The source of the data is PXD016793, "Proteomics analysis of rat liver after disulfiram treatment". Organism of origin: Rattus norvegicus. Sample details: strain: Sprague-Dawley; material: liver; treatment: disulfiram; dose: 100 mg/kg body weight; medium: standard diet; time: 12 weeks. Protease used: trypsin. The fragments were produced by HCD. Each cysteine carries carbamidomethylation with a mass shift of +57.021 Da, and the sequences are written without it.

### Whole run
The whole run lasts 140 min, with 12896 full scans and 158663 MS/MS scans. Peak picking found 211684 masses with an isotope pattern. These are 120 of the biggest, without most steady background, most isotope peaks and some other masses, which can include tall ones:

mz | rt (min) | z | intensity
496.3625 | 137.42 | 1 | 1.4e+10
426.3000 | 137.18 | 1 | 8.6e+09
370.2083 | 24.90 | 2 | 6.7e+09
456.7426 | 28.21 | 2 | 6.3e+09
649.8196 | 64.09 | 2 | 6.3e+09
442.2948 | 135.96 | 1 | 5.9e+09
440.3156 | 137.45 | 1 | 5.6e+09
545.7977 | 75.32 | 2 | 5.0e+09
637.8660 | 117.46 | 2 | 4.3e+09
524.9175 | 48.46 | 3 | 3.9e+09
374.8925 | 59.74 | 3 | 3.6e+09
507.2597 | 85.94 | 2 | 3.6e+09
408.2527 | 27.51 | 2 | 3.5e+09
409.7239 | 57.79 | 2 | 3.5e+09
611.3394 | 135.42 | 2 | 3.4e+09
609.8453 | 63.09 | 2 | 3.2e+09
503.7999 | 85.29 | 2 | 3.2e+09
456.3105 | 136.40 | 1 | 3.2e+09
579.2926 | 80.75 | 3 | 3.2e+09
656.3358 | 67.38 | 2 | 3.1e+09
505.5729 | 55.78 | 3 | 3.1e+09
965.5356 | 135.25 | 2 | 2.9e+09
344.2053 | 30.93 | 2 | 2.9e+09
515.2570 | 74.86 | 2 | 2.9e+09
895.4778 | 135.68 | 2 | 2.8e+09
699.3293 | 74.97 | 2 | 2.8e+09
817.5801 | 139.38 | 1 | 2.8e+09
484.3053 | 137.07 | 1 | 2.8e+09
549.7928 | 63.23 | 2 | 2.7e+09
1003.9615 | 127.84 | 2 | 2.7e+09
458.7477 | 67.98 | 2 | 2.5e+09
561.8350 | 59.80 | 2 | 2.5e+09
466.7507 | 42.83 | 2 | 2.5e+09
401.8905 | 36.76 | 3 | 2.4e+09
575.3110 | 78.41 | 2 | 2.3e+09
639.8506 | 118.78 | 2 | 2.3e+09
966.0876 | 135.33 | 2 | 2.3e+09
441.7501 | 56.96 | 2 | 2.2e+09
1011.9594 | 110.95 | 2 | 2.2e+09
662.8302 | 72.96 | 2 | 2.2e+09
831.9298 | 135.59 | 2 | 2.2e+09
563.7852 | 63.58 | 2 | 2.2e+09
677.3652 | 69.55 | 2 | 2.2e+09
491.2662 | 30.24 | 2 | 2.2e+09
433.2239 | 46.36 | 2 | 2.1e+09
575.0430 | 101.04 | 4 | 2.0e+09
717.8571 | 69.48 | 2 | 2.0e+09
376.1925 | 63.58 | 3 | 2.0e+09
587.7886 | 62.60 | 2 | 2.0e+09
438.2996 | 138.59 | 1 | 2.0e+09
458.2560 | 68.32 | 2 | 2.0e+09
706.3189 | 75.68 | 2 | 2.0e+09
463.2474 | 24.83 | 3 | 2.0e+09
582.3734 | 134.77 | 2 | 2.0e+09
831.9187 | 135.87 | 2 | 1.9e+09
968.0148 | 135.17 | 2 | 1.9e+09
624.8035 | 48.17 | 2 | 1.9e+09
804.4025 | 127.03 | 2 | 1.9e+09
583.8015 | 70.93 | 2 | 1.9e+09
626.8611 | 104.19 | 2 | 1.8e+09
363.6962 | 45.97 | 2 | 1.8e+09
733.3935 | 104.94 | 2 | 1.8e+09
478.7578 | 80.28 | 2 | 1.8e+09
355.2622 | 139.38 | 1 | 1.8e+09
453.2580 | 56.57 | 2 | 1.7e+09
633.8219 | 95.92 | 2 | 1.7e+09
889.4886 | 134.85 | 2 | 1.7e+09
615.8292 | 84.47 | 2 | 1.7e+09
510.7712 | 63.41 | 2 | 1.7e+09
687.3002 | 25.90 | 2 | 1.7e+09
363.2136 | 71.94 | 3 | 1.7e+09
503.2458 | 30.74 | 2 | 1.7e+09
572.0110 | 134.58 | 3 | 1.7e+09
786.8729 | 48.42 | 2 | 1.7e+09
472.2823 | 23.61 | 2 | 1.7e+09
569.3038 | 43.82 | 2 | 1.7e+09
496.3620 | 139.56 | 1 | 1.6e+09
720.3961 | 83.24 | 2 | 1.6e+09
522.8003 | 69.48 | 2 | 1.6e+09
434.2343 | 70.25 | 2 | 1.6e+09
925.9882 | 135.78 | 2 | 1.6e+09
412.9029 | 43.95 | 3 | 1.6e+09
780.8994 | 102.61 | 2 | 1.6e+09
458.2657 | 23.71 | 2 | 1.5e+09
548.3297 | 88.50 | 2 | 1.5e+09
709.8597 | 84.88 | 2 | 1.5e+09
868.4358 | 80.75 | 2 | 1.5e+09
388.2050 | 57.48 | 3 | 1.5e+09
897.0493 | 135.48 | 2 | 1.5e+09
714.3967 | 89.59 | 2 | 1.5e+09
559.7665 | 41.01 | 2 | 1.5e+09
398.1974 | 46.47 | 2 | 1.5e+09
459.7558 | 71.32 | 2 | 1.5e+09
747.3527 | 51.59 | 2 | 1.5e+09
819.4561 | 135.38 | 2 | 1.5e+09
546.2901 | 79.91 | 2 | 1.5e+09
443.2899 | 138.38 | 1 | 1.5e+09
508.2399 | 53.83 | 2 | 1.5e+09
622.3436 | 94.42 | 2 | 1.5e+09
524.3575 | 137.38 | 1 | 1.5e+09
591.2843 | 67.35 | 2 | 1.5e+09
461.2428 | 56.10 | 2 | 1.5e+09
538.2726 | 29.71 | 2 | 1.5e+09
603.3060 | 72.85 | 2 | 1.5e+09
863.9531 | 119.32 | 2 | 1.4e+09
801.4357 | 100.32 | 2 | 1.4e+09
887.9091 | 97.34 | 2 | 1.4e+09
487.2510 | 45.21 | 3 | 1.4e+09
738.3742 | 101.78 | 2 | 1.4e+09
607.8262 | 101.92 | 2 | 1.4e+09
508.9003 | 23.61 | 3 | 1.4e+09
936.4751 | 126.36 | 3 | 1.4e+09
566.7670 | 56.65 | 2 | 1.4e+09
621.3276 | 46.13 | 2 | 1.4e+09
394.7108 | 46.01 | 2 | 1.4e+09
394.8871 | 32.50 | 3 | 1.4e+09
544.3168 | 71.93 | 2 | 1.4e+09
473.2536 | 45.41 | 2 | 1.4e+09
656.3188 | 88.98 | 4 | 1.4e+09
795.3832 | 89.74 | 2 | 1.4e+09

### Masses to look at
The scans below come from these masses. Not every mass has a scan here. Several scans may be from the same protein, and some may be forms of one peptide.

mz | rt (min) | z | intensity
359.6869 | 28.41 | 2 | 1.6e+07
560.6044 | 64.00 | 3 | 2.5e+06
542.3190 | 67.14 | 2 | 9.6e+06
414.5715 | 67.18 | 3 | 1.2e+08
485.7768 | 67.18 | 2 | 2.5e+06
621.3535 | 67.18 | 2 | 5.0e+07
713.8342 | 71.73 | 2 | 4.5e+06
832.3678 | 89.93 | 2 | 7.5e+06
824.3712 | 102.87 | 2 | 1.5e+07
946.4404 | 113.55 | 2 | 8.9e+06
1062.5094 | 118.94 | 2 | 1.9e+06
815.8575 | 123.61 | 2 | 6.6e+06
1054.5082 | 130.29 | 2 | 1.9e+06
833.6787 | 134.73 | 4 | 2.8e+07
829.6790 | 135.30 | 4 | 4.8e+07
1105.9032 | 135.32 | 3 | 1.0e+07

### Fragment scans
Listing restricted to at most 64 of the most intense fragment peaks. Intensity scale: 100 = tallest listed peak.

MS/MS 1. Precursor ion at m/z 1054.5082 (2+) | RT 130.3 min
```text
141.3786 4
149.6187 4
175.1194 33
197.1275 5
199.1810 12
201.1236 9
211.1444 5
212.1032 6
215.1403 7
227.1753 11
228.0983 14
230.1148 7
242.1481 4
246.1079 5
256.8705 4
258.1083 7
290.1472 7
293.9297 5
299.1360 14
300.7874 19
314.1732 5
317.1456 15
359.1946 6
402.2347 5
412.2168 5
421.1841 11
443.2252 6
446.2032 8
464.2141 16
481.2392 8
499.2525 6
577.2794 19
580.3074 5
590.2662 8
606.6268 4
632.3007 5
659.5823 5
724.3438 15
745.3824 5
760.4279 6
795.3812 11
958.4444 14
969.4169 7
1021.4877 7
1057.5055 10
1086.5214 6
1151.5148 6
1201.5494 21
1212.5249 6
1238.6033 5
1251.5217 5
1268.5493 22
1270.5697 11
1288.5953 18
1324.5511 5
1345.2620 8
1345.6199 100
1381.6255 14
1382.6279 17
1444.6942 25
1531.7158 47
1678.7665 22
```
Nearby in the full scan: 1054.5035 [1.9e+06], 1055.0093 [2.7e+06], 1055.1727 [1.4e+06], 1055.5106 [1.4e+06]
Leading candidate: ISGTAFSVGSGSVYAFGVMDR
Estimated probability: 99%
Protein: Proteasome subunit beta type-5 (Psmb5, P28075)
Fragment assignments: y1 +R = 175.1194; y2 +D = 290.1472; y3 +M = 421.1841; y5 +GV = 577.2794; y6 +F = 724.3438; y7 +A = 795.3812; y8 +Y = 958.4444; y9 +V = 1057.5055; y11 +GS = 1201.5494; y12 +S = 1288.5953; y13 +G = 1345.6199; y14 +V = 1444.6942; y16 +FS = 1678.7665; b2 +IS = 201.1236; b4 +GT = 359.1946; b16 = 1531.7158; y12-H2O = 1270.5697; b5-H2O = 412.2168; b8-H2O = 745.3824; internal-GTA-H2O = 212.1032; internal-SGT-H2O = 228.0983; internal-GTA = 230.1148; internal-SGT = 246.1079; internal-SGTA = 317.1456

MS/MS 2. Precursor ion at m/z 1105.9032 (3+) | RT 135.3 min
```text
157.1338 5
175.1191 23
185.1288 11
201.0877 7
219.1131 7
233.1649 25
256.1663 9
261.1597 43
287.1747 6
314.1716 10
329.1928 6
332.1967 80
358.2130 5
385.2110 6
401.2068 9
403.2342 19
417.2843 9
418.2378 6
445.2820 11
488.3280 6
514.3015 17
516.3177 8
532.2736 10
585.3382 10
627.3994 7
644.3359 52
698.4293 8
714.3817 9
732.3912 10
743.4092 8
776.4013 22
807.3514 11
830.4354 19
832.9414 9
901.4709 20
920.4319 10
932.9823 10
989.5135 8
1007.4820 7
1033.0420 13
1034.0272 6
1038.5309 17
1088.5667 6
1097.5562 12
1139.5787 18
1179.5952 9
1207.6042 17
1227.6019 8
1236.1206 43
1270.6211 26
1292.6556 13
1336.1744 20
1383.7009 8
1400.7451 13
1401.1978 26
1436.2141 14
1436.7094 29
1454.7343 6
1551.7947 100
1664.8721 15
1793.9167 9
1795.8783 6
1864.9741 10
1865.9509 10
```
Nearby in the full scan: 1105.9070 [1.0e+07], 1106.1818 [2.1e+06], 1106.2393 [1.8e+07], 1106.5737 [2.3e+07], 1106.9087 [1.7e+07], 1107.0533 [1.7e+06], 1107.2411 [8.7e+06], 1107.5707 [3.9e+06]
Leading candidate: LFALAESLGGYESLAELPAIMTHASVPEKDR
Estimated probability: 99%
Protein: Cystathionine gamma-lyase (Cth, P18757)
Fragment assignments: y1 +R = 175.1191; y3 +KD = 418.2378; y5 +PE = 644.3359; y6 +V = 743.4092; y7 +S = 830.4354; y8 +A = 901.4709; y9 +H = 1038.5309; y10 +T = 1139.5787; y11 +M = 1270.6211; y12 +I = 1383.7009; y13 +A = 1454.7343; y14 +P = 1551.7947; y14^2+ = 776.4013; y15 +L = 1664.8721; y15^2+ = 832.9414; y16 +E = 1793.9167; y17^2+ +A = 932.9823; y19^2+ +SL = 1033.0420; y20^2+ +E = 1097.5562; y22^2+ +GY = 1207.6042; y23^2+ +G = 1236.1206; y24^2+ +L = 1292.6556; y25^2+ +S = 1336.1744; y27^2+ +AE = 1436.2141; b2 +LF = 261.1597; b3 +A = 332.1967; b4 +L = 445.2820; b5 +A = 516.3177; b7 +ES = 732.3912; y23-NH3^2+ = 1227.6019; b7-H2O = 714.3817; a2 = 233.1649; a4 = 417.2843; internal-AL-CO = 157.1338; internal-AL = 185.1288; internal-AE = 201.0877; internal-FA = 219.1131; internal-ALA = 256.1663; internal-LAE = 314.1716; internal-ALAE = 385.2110; internal-FALA = 403.2342; y27^2+ isotope = 1436.7094

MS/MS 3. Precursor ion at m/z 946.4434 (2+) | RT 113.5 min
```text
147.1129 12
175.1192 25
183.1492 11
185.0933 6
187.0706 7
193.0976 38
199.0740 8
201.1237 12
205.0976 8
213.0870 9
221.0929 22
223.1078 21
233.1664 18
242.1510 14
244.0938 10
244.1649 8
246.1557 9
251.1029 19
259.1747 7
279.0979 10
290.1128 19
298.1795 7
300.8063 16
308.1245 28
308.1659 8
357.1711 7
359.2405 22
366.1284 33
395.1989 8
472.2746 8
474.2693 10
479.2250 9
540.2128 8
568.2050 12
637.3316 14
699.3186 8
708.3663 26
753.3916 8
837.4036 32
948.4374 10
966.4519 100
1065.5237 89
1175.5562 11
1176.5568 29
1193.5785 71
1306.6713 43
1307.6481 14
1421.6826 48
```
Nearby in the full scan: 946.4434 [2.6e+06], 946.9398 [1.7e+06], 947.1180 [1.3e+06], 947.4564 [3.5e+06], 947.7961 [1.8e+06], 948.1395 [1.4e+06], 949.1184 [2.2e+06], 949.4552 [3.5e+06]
Leading candidate: GYSYDLQVEEAYDLAR
Estimated probability: 99%
Protein: Proteasome subunit beta type-5 (Psmb5, P28075)
Fragment assignments: y1 +R = 175.1192; y2 +A = 246.1557; y3 +L = 359.2405; y4 +D = 474.2693; y5 +Y = 637.3316; y6 +A = 708.3663; y7 +E = 837.4036; y8 +E = 966.4519; y9 +V = 1065.5237; y10 +Q = 1193.5785; y11 +L = 1306.6713; y12 +D = 1421.6826; b2 +GY = 221.0929; b3 +S = 308.1245; y8-H2O = 948.4374; y10-H2O = 1175.5562; y10-NH3 = 1176.5568; b3-H2O = 290.1128; b5-H2O = 568.2050; a2 = 193.0976; internal-YS-CO = 223.1078; internal-LQ = 242.1510; internal-YS = 251.1029; internal-YD = 279.0979; internal-SYD = 366.1284

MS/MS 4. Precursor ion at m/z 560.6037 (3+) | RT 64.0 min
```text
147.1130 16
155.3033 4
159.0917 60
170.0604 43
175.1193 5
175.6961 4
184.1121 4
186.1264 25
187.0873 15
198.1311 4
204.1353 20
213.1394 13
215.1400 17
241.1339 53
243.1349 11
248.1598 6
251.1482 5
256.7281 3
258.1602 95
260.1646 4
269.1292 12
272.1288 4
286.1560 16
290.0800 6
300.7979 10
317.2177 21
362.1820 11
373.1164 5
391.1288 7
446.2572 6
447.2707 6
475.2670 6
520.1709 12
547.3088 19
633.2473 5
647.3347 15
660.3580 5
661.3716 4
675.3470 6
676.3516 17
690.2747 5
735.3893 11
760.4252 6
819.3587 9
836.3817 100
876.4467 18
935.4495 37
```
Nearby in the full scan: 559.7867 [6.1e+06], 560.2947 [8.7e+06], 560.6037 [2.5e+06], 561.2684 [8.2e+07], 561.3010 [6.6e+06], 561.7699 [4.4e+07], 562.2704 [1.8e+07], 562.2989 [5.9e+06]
Leading candidate: none found
Seems to contain ions of: WVCETELGK/2 at m/z 561.27, with y1 = 147.1130; y2 = 204.1353; b2 = 286.1560; y3 = 317.2177; y5 = 547.3088; y6 = 676.3516; y7 = 836.3817; y8 = 935.4495

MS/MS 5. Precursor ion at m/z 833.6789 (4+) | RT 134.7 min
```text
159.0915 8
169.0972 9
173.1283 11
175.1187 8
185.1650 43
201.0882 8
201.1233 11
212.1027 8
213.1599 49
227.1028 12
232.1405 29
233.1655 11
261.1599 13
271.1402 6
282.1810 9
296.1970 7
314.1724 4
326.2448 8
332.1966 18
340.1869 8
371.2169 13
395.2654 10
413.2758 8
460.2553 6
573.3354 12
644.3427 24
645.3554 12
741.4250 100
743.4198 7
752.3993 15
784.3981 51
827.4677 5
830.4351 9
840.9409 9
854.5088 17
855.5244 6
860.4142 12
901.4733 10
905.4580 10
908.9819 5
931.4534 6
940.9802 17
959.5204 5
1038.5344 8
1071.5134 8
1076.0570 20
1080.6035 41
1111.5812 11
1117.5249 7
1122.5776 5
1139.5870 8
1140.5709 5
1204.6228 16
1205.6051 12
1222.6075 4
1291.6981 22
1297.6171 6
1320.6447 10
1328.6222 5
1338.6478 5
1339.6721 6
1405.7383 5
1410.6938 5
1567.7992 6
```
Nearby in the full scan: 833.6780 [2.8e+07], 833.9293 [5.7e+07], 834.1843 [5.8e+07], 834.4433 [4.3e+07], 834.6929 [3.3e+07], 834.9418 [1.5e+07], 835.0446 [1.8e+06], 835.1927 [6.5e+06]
Relative to scan 2, the neutral mass is about 16.00 Da heavier. The peaks in common include that scan's b2, b3, y1, y5, y7, y8, y9 and y10. Moved by the same mass, divided by the ion's charge: that scan's y14 to 1567.7992, y14^2+ to 784.3981, y15^2+ to 840.9409, y17^2+ to 940.9802.
Leading candidate: LFALAESLGGYESLAELPAIM[Oxidation]THASVPEKDR
Estimated probability: 99%
Protein: Cystathionine gamma-lyase (Cth, P18757)
Fragment assignments: y1 +R = 175.1187; y5 = 644.3427; y7 +SV = 830.4351; y8 +A = 901.4733; y9 +H = 1038.5344; y10 +T = 1139.5870; y14 = 1567.7992; y14^2+ = 784.3981; y15^2+ +L = 840.9409; y16^2+ +E = 905.4580; y17^2+ +A = 940.9802; b2 +LF = 261.1599; b3 +A = 332.1966; b6 +LAE = 645.3554; b10 = 959.5204; b11 +Y = 1122.5776; b13 +ES = 1338.6478; y14-CH4SO^2+ = 752.3993; y17-CH4SO^2+ = 908.9819; b8-H2O = 827.4677; b13-H2O = 1320.6447; a2 = 233.1655; internal-LPA = 282.1810; internal-LAE = 314.1724; internal-ELP = 340.1869; internal-LPAI = 395.2654

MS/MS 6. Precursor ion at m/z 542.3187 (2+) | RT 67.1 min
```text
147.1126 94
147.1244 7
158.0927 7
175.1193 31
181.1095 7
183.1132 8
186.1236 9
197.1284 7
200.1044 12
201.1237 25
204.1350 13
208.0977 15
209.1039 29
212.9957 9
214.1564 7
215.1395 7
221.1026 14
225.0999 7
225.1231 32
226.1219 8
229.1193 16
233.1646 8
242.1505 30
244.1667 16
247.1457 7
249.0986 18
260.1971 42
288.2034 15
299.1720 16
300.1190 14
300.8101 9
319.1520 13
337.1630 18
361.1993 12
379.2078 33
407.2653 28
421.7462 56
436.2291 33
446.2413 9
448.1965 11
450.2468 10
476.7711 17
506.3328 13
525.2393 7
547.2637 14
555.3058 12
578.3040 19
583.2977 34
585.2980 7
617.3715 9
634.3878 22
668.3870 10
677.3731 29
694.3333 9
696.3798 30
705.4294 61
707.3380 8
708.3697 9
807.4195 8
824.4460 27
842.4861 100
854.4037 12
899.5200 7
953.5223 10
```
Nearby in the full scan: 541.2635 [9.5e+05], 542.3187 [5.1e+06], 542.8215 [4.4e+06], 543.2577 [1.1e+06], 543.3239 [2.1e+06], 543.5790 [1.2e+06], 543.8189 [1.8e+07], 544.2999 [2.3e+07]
Leading candidate: LQHAQVFLK
Estimated probability: 99%
Protein: Cystathionine gamma-lyase (Cth, P18757)
Fragment assignments: y1 +K = 147.1126; y2 +L = 260.1971; y3 +F = 407.2653; y4 +V = 506.3328; y5 +Q = 634.3878; y6 +A = 705.4294; y7 +H = 842.4861; y7^2+ = 421.7462; b2 +LQ = 242.1505; b3 +H = 379.2078; b4 +A = 450.2468; b5 +Q = 578.3040; b6 +V = 677.3731; b7 +F = 824.4460; y5-NH3 = 617.3715; y8-NH3 = 953.5223; b2-NH3 = 225.1231; b3-H2O = 361.1993; b7-NH3 = 807.4195; a2 = 214.1564; internal-HA-CO = 181.1095; internal-AQ = 200.1044; internal-HA = 209.1039; internal-VF = 247.1457; internal-AQV = 299.1720; internal-QHA = 337.1630; internal-HAQV = 436.2291; internal-AQVF = 446.2413

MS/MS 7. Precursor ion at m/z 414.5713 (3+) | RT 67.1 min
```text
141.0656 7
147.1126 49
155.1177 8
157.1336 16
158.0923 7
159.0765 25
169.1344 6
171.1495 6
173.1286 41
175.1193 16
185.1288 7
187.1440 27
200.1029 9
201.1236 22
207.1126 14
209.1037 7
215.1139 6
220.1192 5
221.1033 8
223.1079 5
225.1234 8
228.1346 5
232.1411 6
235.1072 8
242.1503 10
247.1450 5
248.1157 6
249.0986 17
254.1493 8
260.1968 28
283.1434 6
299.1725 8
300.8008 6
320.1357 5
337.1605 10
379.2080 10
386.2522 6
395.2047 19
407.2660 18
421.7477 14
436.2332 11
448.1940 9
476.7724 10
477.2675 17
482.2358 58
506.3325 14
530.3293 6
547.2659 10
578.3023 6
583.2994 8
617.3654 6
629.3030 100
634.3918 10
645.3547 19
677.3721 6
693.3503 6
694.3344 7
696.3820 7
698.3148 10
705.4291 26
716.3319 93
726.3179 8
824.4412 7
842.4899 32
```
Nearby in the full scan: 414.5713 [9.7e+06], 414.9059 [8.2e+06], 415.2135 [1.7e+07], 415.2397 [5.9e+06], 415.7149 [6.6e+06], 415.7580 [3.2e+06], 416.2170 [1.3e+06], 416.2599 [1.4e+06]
Compared with scan 6, the neutral mass is about 158.07 Da heavier. Shared peaks include scan 6's y1, y2, y3, y4, y5, y6, y7 and y7^2+.
Leading candidate: GTLQHAQVFLK
Estimated probability: 99%
Protein: Cystathionine gamma-lyase (Cth, P18757)
Fragment assignments: y1 +K = 147.1126; y2 +L = 260.1968; y3 +F = 407.2660; y4 +V = 506.3325; y5 +Q = 634.3918; y6 +A = 705.4291; y7 +H = 842.4899; y7^2+ = 421.7477; b2 +GT = 159.0765; y5-NH3 = 617.3654; y8-NH3^2+ = 477.2675; b2-H2O = 141.0656; b3-H2O = 254.1493; internal-AQV = 299.1725; internal-QHA = 337.1605; internal-LQH = 379.2080; internal-HAQV = 436.2332

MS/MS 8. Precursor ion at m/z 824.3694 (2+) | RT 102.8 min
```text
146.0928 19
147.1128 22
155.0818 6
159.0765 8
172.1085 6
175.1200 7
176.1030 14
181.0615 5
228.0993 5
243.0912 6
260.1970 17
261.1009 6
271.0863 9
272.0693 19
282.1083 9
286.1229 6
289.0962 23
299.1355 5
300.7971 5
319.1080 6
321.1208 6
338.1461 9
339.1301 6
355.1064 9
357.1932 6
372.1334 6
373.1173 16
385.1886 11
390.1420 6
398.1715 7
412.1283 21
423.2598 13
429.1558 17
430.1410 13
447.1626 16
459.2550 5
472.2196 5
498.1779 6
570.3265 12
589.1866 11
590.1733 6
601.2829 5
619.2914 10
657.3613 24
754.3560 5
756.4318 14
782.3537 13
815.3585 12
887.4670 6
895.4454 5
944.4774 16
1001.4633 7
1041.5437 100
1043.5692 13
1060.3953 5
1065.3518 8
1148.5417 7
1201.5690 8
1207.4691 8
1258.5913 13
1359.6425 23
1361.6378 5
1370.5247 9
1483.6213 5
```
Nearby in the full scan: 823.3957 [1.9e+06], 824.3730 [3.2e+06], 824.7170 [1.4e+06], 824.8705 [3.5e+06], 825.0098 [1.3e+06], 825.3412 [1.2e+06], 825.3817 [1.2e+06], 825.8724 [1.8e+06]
Leading candidate: QCTGCPGMVSFYIK
Estimated probability: 99%
Protein: Cystathionine gamma-lyase (Cth, P18757)
Fragment assignments: y1 +K = 147.1128; y2 +I = 260.1970; y3 +Y = 423.2598; y4 +F = 570.3265; y5 +S = 657.3613; y6 +V = 756.4318; y7 +M = 887.4670; y8 +G = 944.4774; y9 +P = 1041.5437; y10 +C = 1201.5690; y10^2+ = 601.2829; y11 +G = 1258.5913; y12 +T = 1359.6425; b2 +QC = 289.0962; b3 +T = 390.1420; b4 +G = 447.1626; b2-H2O = 271.0863; b2-NH3 = 272.0693; b3-H2O = 372.1334; b3-NH3 = 373.1173; b4-H2O = 429.1558; b4-NH3 = 430.1410; b5-H2O = 589.1866; b5-NH3 = 590.1733; b10-H2O = 1060.3953; b11-H2O = 1207.4691; b12-H2O = 1370.5247; b13-H2O = 1483.6213; a2 = 261.1009; precursor-H2O^2+ = 815.3585; internal-PG = 155.0818; internal-TG = 159.0765; internal-PGM = 286.1229; internal-CTG = 319.1080; internal-PGMV = 385.1886; internal-SFY = 398.1715; internal-PGMVS = 472.2196; internal-PGMVSF = 619.2914

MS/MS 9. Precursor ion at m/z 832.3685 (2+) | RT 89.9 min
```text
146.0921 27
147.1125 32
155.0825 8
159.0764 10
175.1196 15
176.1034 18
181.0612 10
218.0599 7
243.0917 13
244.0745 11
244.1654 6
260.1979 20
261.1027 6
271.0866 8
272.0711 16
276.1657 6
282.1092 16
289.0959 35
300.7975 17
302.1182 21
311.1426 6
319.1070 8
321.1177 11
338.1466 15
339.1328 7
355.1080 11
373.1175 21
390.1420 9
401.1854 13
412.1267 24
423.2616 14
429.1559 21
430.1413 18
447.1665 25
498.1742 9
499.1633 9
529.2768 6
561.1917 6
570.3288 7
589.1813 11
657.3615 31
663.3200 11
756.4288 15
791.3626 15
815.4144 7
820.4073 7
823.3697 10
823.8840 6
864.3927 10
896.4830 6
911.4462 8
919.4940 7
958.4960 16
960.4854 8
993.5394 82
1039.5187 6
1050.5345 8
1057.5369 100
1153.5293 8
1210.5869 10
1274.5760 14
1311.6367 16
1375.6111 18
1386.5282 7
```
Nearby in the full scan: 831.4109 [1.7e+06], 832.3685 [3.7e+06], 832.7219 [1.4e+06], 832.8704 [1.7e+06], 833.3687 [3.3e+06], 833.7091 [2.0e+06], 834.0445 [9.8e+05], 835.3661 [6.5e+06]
Relative to scan 8, the neutral mass is about 16.00 Da heavier. Recurring here: that scan's b3, b4, y1, y2, y3, y4, y5 and y6. Moved by the same mass: that scan's y8 to 960.4854, y9 to 1057.5369, y11 to 1274.5760.
Leading candidate: QCTGCPGM[Oxidation]VSFYIK
Estimated probability: 99%
Protein: Cystathionine gamma-lyase (Cth, P18757)
Fragment assignments: y1 +K = 147.1125; y2 +I = 260.1979; y3 +Y = 423.2616; y4 +F = 570.3288; y5 +S = 657.3615; y6 +V = 756.4288; y8 +GM[Oxidation] = 960.4854; y9 +P = 1057.5369; y9^2+ = 529.2768; y11 +GC = 1274.5760; b2 +QC = 289.0959; b3 +T = 390.1420; b4 +G = 447.1665; y8-CH4SO = 896.4830; y9-CH4SO = 993.5394; y9-H2O = 1039.5187; y11-CH4SO = 1210.5869; y12-CH4SO = 1311.6367; b2-H2O = 271.0866; b2-NH3 = 272.0711; b3-NH3 = 373.1175; b4-H2O = 429.1559; b4-NH3 = 430.1413; b5-H2O = 589.1813; b12-H2O = 1386.5282; a2 = 261.1027; precursor-H2O^2+ = 823.3697; internal-PG = 155.0825; internal-TG = 159.0764; internal-GC = 218.0599; internal-PGM[Oxidation] = 302.1182; internal-CTG = 319.1070; internal-PGM[Oxidation]V = 401.1854

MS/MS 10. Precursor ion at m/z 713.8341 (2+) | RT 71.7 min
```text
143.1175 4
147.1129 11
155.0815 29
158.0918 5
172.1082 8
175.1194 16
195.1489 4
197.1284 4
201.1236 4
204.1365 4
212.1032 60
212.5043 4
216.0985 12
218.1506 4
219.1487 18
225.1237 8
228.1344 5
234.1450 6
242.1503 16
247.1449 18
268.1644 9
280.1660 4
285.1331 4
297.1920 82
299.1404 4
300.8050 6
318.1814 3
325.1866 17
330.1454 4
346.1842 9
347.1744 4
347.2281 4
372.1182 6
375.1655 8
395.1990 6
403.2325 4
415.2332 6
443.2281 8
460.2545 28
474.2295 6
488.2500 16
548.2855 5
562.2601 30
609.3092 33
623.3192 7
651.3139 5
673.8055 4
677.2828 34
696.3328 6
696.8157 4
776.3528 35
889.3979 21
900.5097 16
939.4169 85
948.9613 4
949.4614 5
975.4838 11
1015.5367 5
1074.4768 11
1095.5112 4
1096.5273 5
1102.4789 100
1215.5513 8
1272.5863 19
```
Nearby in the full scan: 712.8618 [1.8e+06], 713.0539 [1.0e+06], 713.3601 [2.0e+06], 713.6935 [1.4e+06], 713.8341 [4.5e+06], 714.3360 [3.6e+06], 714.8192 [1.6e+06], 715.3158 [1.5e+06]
Leading candidate: GPGLYYVDSEGNR
Estimated probability: 95%
Protein: Proteasome subunit beta type-5 (Psmb5, P28075)
Fragment assignments: y1 +R = 175.1194; y3 +GN = 346.1842; y5 +SE = 562.2601; y6 +D = 677.2828; y7 +V = 776.3528; y8 +Y = 939.4169; y9 +Y = 1102.4789; y11 +GL = 1272.5863; b2 +GP = 155.0815; b3 +G = 212.1032; b4 +L = 325.1866; b5 +Y = 488.2500; b6 +Y = 651.3139; y1-NH3 = 158.0918; a4 = 297.1920; a5 = 460.2545; a6 = 623.3192; internal-PGL = 268.1644

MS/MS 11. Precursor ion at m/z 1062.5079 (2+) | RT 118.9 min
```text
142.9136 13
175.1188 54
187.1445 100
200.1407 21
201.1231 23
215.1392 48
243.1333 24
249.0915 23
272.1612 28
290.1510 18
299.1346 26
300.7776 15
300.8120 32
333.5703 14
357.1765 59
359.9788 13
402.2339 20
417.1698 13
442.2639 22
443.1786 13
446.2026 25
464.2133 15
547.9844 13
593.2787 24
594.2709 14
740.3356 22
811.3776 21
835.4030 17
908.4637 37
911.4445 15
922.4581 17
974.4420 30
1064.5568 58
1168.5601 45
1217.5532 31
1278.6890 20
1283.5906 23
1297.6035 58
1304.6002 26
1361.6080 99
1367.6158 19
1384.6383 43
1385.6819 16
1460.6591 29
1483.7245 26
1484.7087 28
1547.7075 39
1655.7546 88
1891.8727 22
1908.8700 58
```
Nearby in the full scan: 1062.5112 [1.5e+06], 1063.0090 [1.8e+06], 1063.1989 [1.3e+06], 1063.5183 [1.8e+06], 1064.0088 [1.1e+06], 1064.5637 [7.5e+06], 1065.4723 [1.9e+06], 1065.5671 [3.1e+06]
Compared with scan 1, this peptide measures about 16.00 Da heavier. Recurring here: that scan's b2, y1 and y2. Shifted by that mass: scan 1's y5 to 593.2787, y6 to 740.3356, y7 to 811.3776, y8 to 974.4420, y11 to 1217.5532.
Leading candidate: ISGTAFSVGSGSVYAFGVM[Oxidation]DR
Estimated probability: 99%
Protein: Proteasome subunit beta type-5 (Psmb5, P28075)
Fragment assignments: y1 +R = 175.1188; y2 +D = 290.1510; y5 +GVM[Oxidation] = 593.2787; y6 +F = 740.3356; y7 +A = 811.3776; y8 +Y = 974.4420; y11 +GSV = 1217.5532; y12 +S = 1304.6002; y13 +G = 1361.6080; y14 +V = 1460.6591; y15 +S = 1547.7075; b2 +IS = 201.1231; y15-CH4SO = 1483.7245

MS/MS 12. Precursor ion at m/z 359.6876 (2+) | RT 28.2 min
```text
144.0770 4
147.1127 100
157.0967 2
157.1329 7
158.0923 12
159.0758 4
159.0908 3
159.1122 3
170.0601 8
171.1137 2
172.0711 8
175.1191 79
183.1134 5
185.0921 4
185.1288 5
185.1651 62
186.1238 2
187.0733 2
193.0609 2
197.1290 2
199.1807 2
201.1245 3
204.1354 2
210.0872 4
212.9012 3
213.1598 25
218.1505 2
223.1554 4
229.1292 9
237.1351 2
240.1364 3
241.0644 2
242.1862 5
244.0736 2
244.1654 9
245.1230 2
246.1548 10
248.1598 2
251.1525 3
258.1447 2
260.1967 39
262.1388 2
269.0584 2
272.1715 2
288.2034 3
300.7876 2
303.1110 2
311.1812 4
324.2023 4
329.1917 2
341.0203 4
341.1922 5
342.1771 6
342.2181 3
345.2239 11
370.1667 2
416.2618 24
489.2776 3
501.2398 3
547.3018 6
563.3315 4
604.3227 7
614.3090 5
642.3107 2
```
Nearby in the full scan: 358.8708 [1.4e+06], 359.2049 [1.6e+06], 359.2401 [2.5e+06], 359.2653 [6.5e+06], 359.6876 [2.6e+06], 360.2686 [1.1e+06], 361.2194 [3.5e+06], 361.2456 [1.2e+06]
Leading candidate: NGMAVAR
Estimated probability: 99%
Protein: Cystathionine gamma-lyase (Cth, P18757)
Fragment assignments: y1 +R = 175.1191; y2 +A = 246.1548; y3 +V = 345.2239; y4 +A = 416.2618; y5 +M = 547.3018; y6 +G = 604.3227; b2 +NG = 172.0711; b3 +M = 303.1110; y1-NH3 = 158.0923; y2-NH3 = 229.1292; a2 = 144.0770

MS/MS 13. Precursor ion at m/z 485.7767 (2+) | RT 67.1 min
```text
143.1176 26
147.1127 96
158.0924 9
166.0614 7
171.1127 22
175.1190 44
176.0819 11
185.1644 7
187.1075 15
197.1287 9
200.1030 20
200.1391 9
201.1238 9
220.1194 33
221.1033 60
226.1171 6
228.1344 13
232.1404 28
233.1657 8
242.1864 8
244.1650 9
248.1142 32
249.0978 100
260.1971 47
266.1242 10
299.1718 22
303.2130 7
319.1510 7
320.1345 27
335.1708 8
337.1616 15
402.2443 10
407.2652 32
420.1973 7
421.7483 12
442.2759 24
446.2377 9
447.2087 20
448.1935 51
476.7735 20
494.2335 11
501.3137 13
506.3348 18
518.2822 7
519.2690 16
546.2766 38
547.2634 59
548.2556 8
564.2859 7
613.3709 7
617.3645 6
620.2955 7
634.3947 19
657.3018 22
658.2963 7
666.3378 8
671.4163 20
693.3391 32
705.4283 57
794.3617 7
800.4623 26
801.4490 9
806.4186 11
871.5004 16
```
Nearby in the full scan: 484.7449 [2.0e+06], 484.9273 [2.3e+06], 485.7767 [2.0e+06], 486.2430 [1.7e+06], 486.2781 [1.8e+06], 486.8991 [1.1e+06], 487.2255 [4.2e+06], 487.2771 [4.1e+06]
Against scan 6, this peptide measures about 113.08 Da lighter. Recurring here: scan 6's y1, y2, y3, y4, y5, y6 and y7^2+. Shifted by that mass: that scan's b3 to 266.1242 (b2 here), b4 to 337.1616 (b3 here), b6 to 564.2859 (b5 here).
Leading candidate: QHAQVFLK
Estimated probability: 99%
Protein: Cystathionine gamma-lyase (Cth, P18757)
Fragment assignments: y1 +K = 147.1127; y2 +L = 260.1971; y3 +F = 407.2652; y4 +V = 506.3348; y5 +Q = 634.3947; y6 +A = 705.4283; y7^2+ +H = 421.7483; b2 +QH = 266.1242; b3 +A = 337.1616; b5 +QV = 564.2859; y2-H2O = 242.1864; y5-NH3 = 617.3645; b2-H2O = 248.1142; b2-NH3 = 249.0978; b3-H2O = 319.1510; b3-NH3 = 320.1345; b4-H2O = 447.2087; b4-NH3 = 448.1935; b5-H2O = 546.2766; b5-NH3 = 547.2634; b6-H2O = 693.3391; precursor-H2O^2+ = 476.7735; internal-AQ = 200.1030; internal-QV-CO = 200.1391; internal-QV = 228.1344; internal-AQV = 299.1718; internal-AQVF = 446.2377

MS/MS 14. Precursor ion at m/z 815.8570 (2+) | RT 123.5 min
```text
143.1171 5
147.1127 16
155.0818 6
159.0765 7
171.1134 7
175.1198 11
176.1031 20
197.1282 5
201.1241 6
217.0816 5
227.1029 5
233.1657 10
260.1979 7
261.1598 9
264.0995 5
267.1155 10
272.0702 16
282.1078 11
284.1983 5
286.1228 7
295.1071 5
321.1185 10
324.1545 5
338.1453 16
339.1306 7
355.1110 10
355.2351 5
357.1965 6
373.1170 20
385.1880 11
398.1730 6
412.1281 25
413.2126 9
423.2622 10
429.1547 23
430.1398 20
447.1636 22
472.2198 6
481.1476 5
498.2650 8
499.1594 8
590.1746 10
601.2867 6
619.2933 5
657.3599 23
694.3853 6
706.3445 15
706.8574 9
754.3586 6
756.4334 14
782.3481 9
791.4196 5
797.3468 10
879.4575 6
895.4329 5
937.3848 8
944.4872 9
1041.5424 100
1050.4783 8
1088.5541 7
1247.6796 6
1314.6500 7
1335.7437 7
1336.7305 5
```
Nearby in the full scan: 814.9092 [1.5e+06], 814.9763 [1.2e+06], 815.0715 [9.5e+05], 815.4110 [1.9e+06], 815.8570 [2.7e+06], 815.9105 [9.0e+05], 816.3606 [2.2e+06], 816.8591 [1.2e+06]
Against scan 8, the neutral mass is about 17.02 Da lighter. Shared peaks include scan 8's y1, y2, y3, y5, y6, y8, y9 and y10^2+. Shifted by that mass: scan 8's b2 to 272.0702, b3 to 373.1170, b4 to 430.1398.
Leading candidate: [Gln->pyro-Glu]-QCTGCPGMVSFYIK
Estimated probability: 99%
Protein: Cystathionine gamma-lyase (Cth, P18757)
Fragment assignments: y1 +K = 147.1127; y2 +I = 260.1979; y3 +Y = 423.2622; y5 +SF = 657.3599; y6 +V = 756.4334; y8 +GM = 944.4872; y9 +P = 1041.5424; y10^2+ +C = 601.2867; b2 +[Gln->pyro-Glu]-QC = 272.0702; b3 +T = 373.1170; b4 +G = 430.1398; b5 +C = 590.1746; b3-H2O = 355.1110; b4-H2O = 412.1281; internal-PG = 155.0818; internal-TG = 159.0765; internal-PGM = 286.1228; internal-PGMV = 385.1880; internal-SFY = 398.1730; internal-PGMVS = 472.2198; internal-PGMVSF = 619.2933

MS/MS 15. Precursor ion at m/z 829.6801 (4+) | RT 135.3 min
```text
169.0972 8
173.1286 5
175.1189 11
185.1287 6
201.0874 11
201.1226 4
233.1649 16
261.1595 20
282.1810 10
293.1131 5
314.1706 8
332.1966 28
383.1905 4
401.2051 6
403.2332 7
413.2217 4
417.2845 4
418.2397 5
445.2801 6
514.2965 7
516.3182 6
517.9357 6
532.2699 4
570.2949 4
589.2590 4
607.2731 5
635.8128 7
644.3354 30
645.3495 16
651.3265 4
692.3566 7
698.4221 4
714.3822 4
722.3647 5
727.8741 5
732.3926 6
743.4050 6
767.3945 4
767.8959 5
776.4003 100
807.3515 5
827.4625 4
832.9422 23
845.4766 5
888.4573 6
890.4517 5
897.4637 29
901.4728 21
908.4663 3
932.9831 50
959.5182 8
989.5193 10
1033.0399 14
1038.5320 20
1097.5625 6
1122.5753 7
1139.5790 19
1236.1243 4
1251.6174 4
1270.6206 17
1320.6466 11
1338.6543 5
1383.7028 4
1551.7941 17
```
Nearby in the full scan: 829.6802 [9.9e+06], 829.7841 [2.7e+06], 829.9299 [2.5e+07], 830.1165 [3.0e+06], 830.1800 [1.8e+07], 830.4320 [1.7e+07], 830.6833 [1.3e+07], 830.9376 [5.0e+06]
Same neutral mass as scan 2, at another charge and at about the same time. Recurring here: scan 2's y12, y14, y14^2+, y15^2+, y17^2+, y19^2+, y20^2+ and y23^2+.
Leading candidate: LFALAESLGGYESLAELPAIMTHASVPEKDR
Estimated probability: 99%
Protein: Cystathionine gamma-lyase (Cth, P18757)
Fragment assignments: y1 +R = 175.1189; y3 +KD = 418.2397; y5 +PE = 644.3354; y6 +V = 743.4050; y8 +AS = 901.4728; y9 +H = 1038.5320; y10 +T = 1139.5790; y10^2+ = 570.2949; y11 +M = 1270.6206; y11^2+ = 635.8128; y12 +I = 1383.7028; y12^2+ = 692.3566; y13^2+ +A = 727.8741; y14 +P = 1551.7941; y14^2+ = 776.4003; y14^3+ = 517.9357; y15^2+ +L = 832.9422; y16^2+ +E = 897.4637; y17^2+ +A = 932.9831; y18^2+ +L = 989.5193; y19^2+ +S = 1033.0399; y20^2+ +E = 1097.5625; y23^2+ +GGY = 1236.1243; b2 +LF = 261.1595; b3 +A = 332.1966; b4 +L = 445.2801; b5 +A = 516.3182; b7 +ES = 732.3926; b8 +L = 845.4766; b10 +GG = 959.5182; b11 +Y = 1122.5753; b12 +E = 1251.6174; b13 +S = 1338.6543; y14-H2O^2+ = 767.3945; y16-H2O^2+ = 888.4573; b7-H2O = 714.3822; b8-H2O = 827.4625; b13-H2O = 1320.6466; a2 = 233.1649; a4 = 417.2845; internal-PA = 169.0972; internal-SL-CO = 173.1286; internal-AL = 185.1287; internal-AE = 201.0874; internal-SL = 201.1226; internal-LPA = 282.1810; internal-YE = 293.1131; internal-LAE = 314.1706; internal-LAES = 401.2051; internal-FALA = 403.2332; internal-PAIM = 413.2217; internal-PAIMTH = 651.3265; y14-H2O^2+ isotope = 767.8959

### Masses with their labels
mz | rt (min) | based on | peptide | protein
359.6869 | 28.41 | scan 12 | NGMAVAR | Cth
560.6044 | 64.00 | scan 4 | not assigned | -
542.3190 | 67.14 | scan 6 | LQHAQVFLK | Cth
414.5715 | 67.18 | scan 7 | GTLQHAQVFLK | Cth
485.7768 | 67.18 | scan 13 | QHAQVFLK | Cth
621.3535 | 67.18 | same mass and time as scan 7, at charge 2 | GTLQHAQVFLK | Cth
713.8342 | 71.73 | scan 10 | GPGLYYVDSEGNR | Psmb5
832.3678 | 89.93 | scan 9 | QCTGCPGM[Oxidation]VSFYIK | Cth
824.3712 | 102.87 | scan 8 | QCTGCPGMVSFYIK | Cth
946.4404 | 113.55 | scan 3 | GYSYDLQVEEAYDLAR | Psmb5
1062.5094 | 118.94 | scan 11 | ISGTAFSVGSGSVYAFGVM[Oxidation]DR | Psmb5
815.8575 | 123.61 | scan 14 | [Gln->pyro-Glu]-QCTGCPGMVSFYIK | Cth
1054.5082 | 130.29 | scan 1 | ISGTAFSVGSGSVYAFGVMDR | Psmb5
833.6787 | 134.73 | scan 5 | LFALAESLGGYESLAELPAIM[Oxidation]THASVPEKDR | Cth
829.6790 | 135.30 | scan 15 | LFALAESLGGYESLAELPAIMTHASVPEKDR | Cth
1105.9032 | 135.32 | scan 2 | LFALAESLGGYESLAELPAIMTHASVPEKDR | Cth

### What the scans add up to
- Scans 1, 3, 10 and 11: 3 peptides of Proteasome subunit beta type-5 (Psmb5, P28075). These scans cover residues 167-216 of its 263 residues.
- Scans 2, 5, 6, 7, 8, 9, 12, 13, 14 and 15: 6 peptides of Cystathionine gamma-lyase (Cth, P18757). These scans cover residues 271-277, 305-329 and 333-363 of its 398 residues.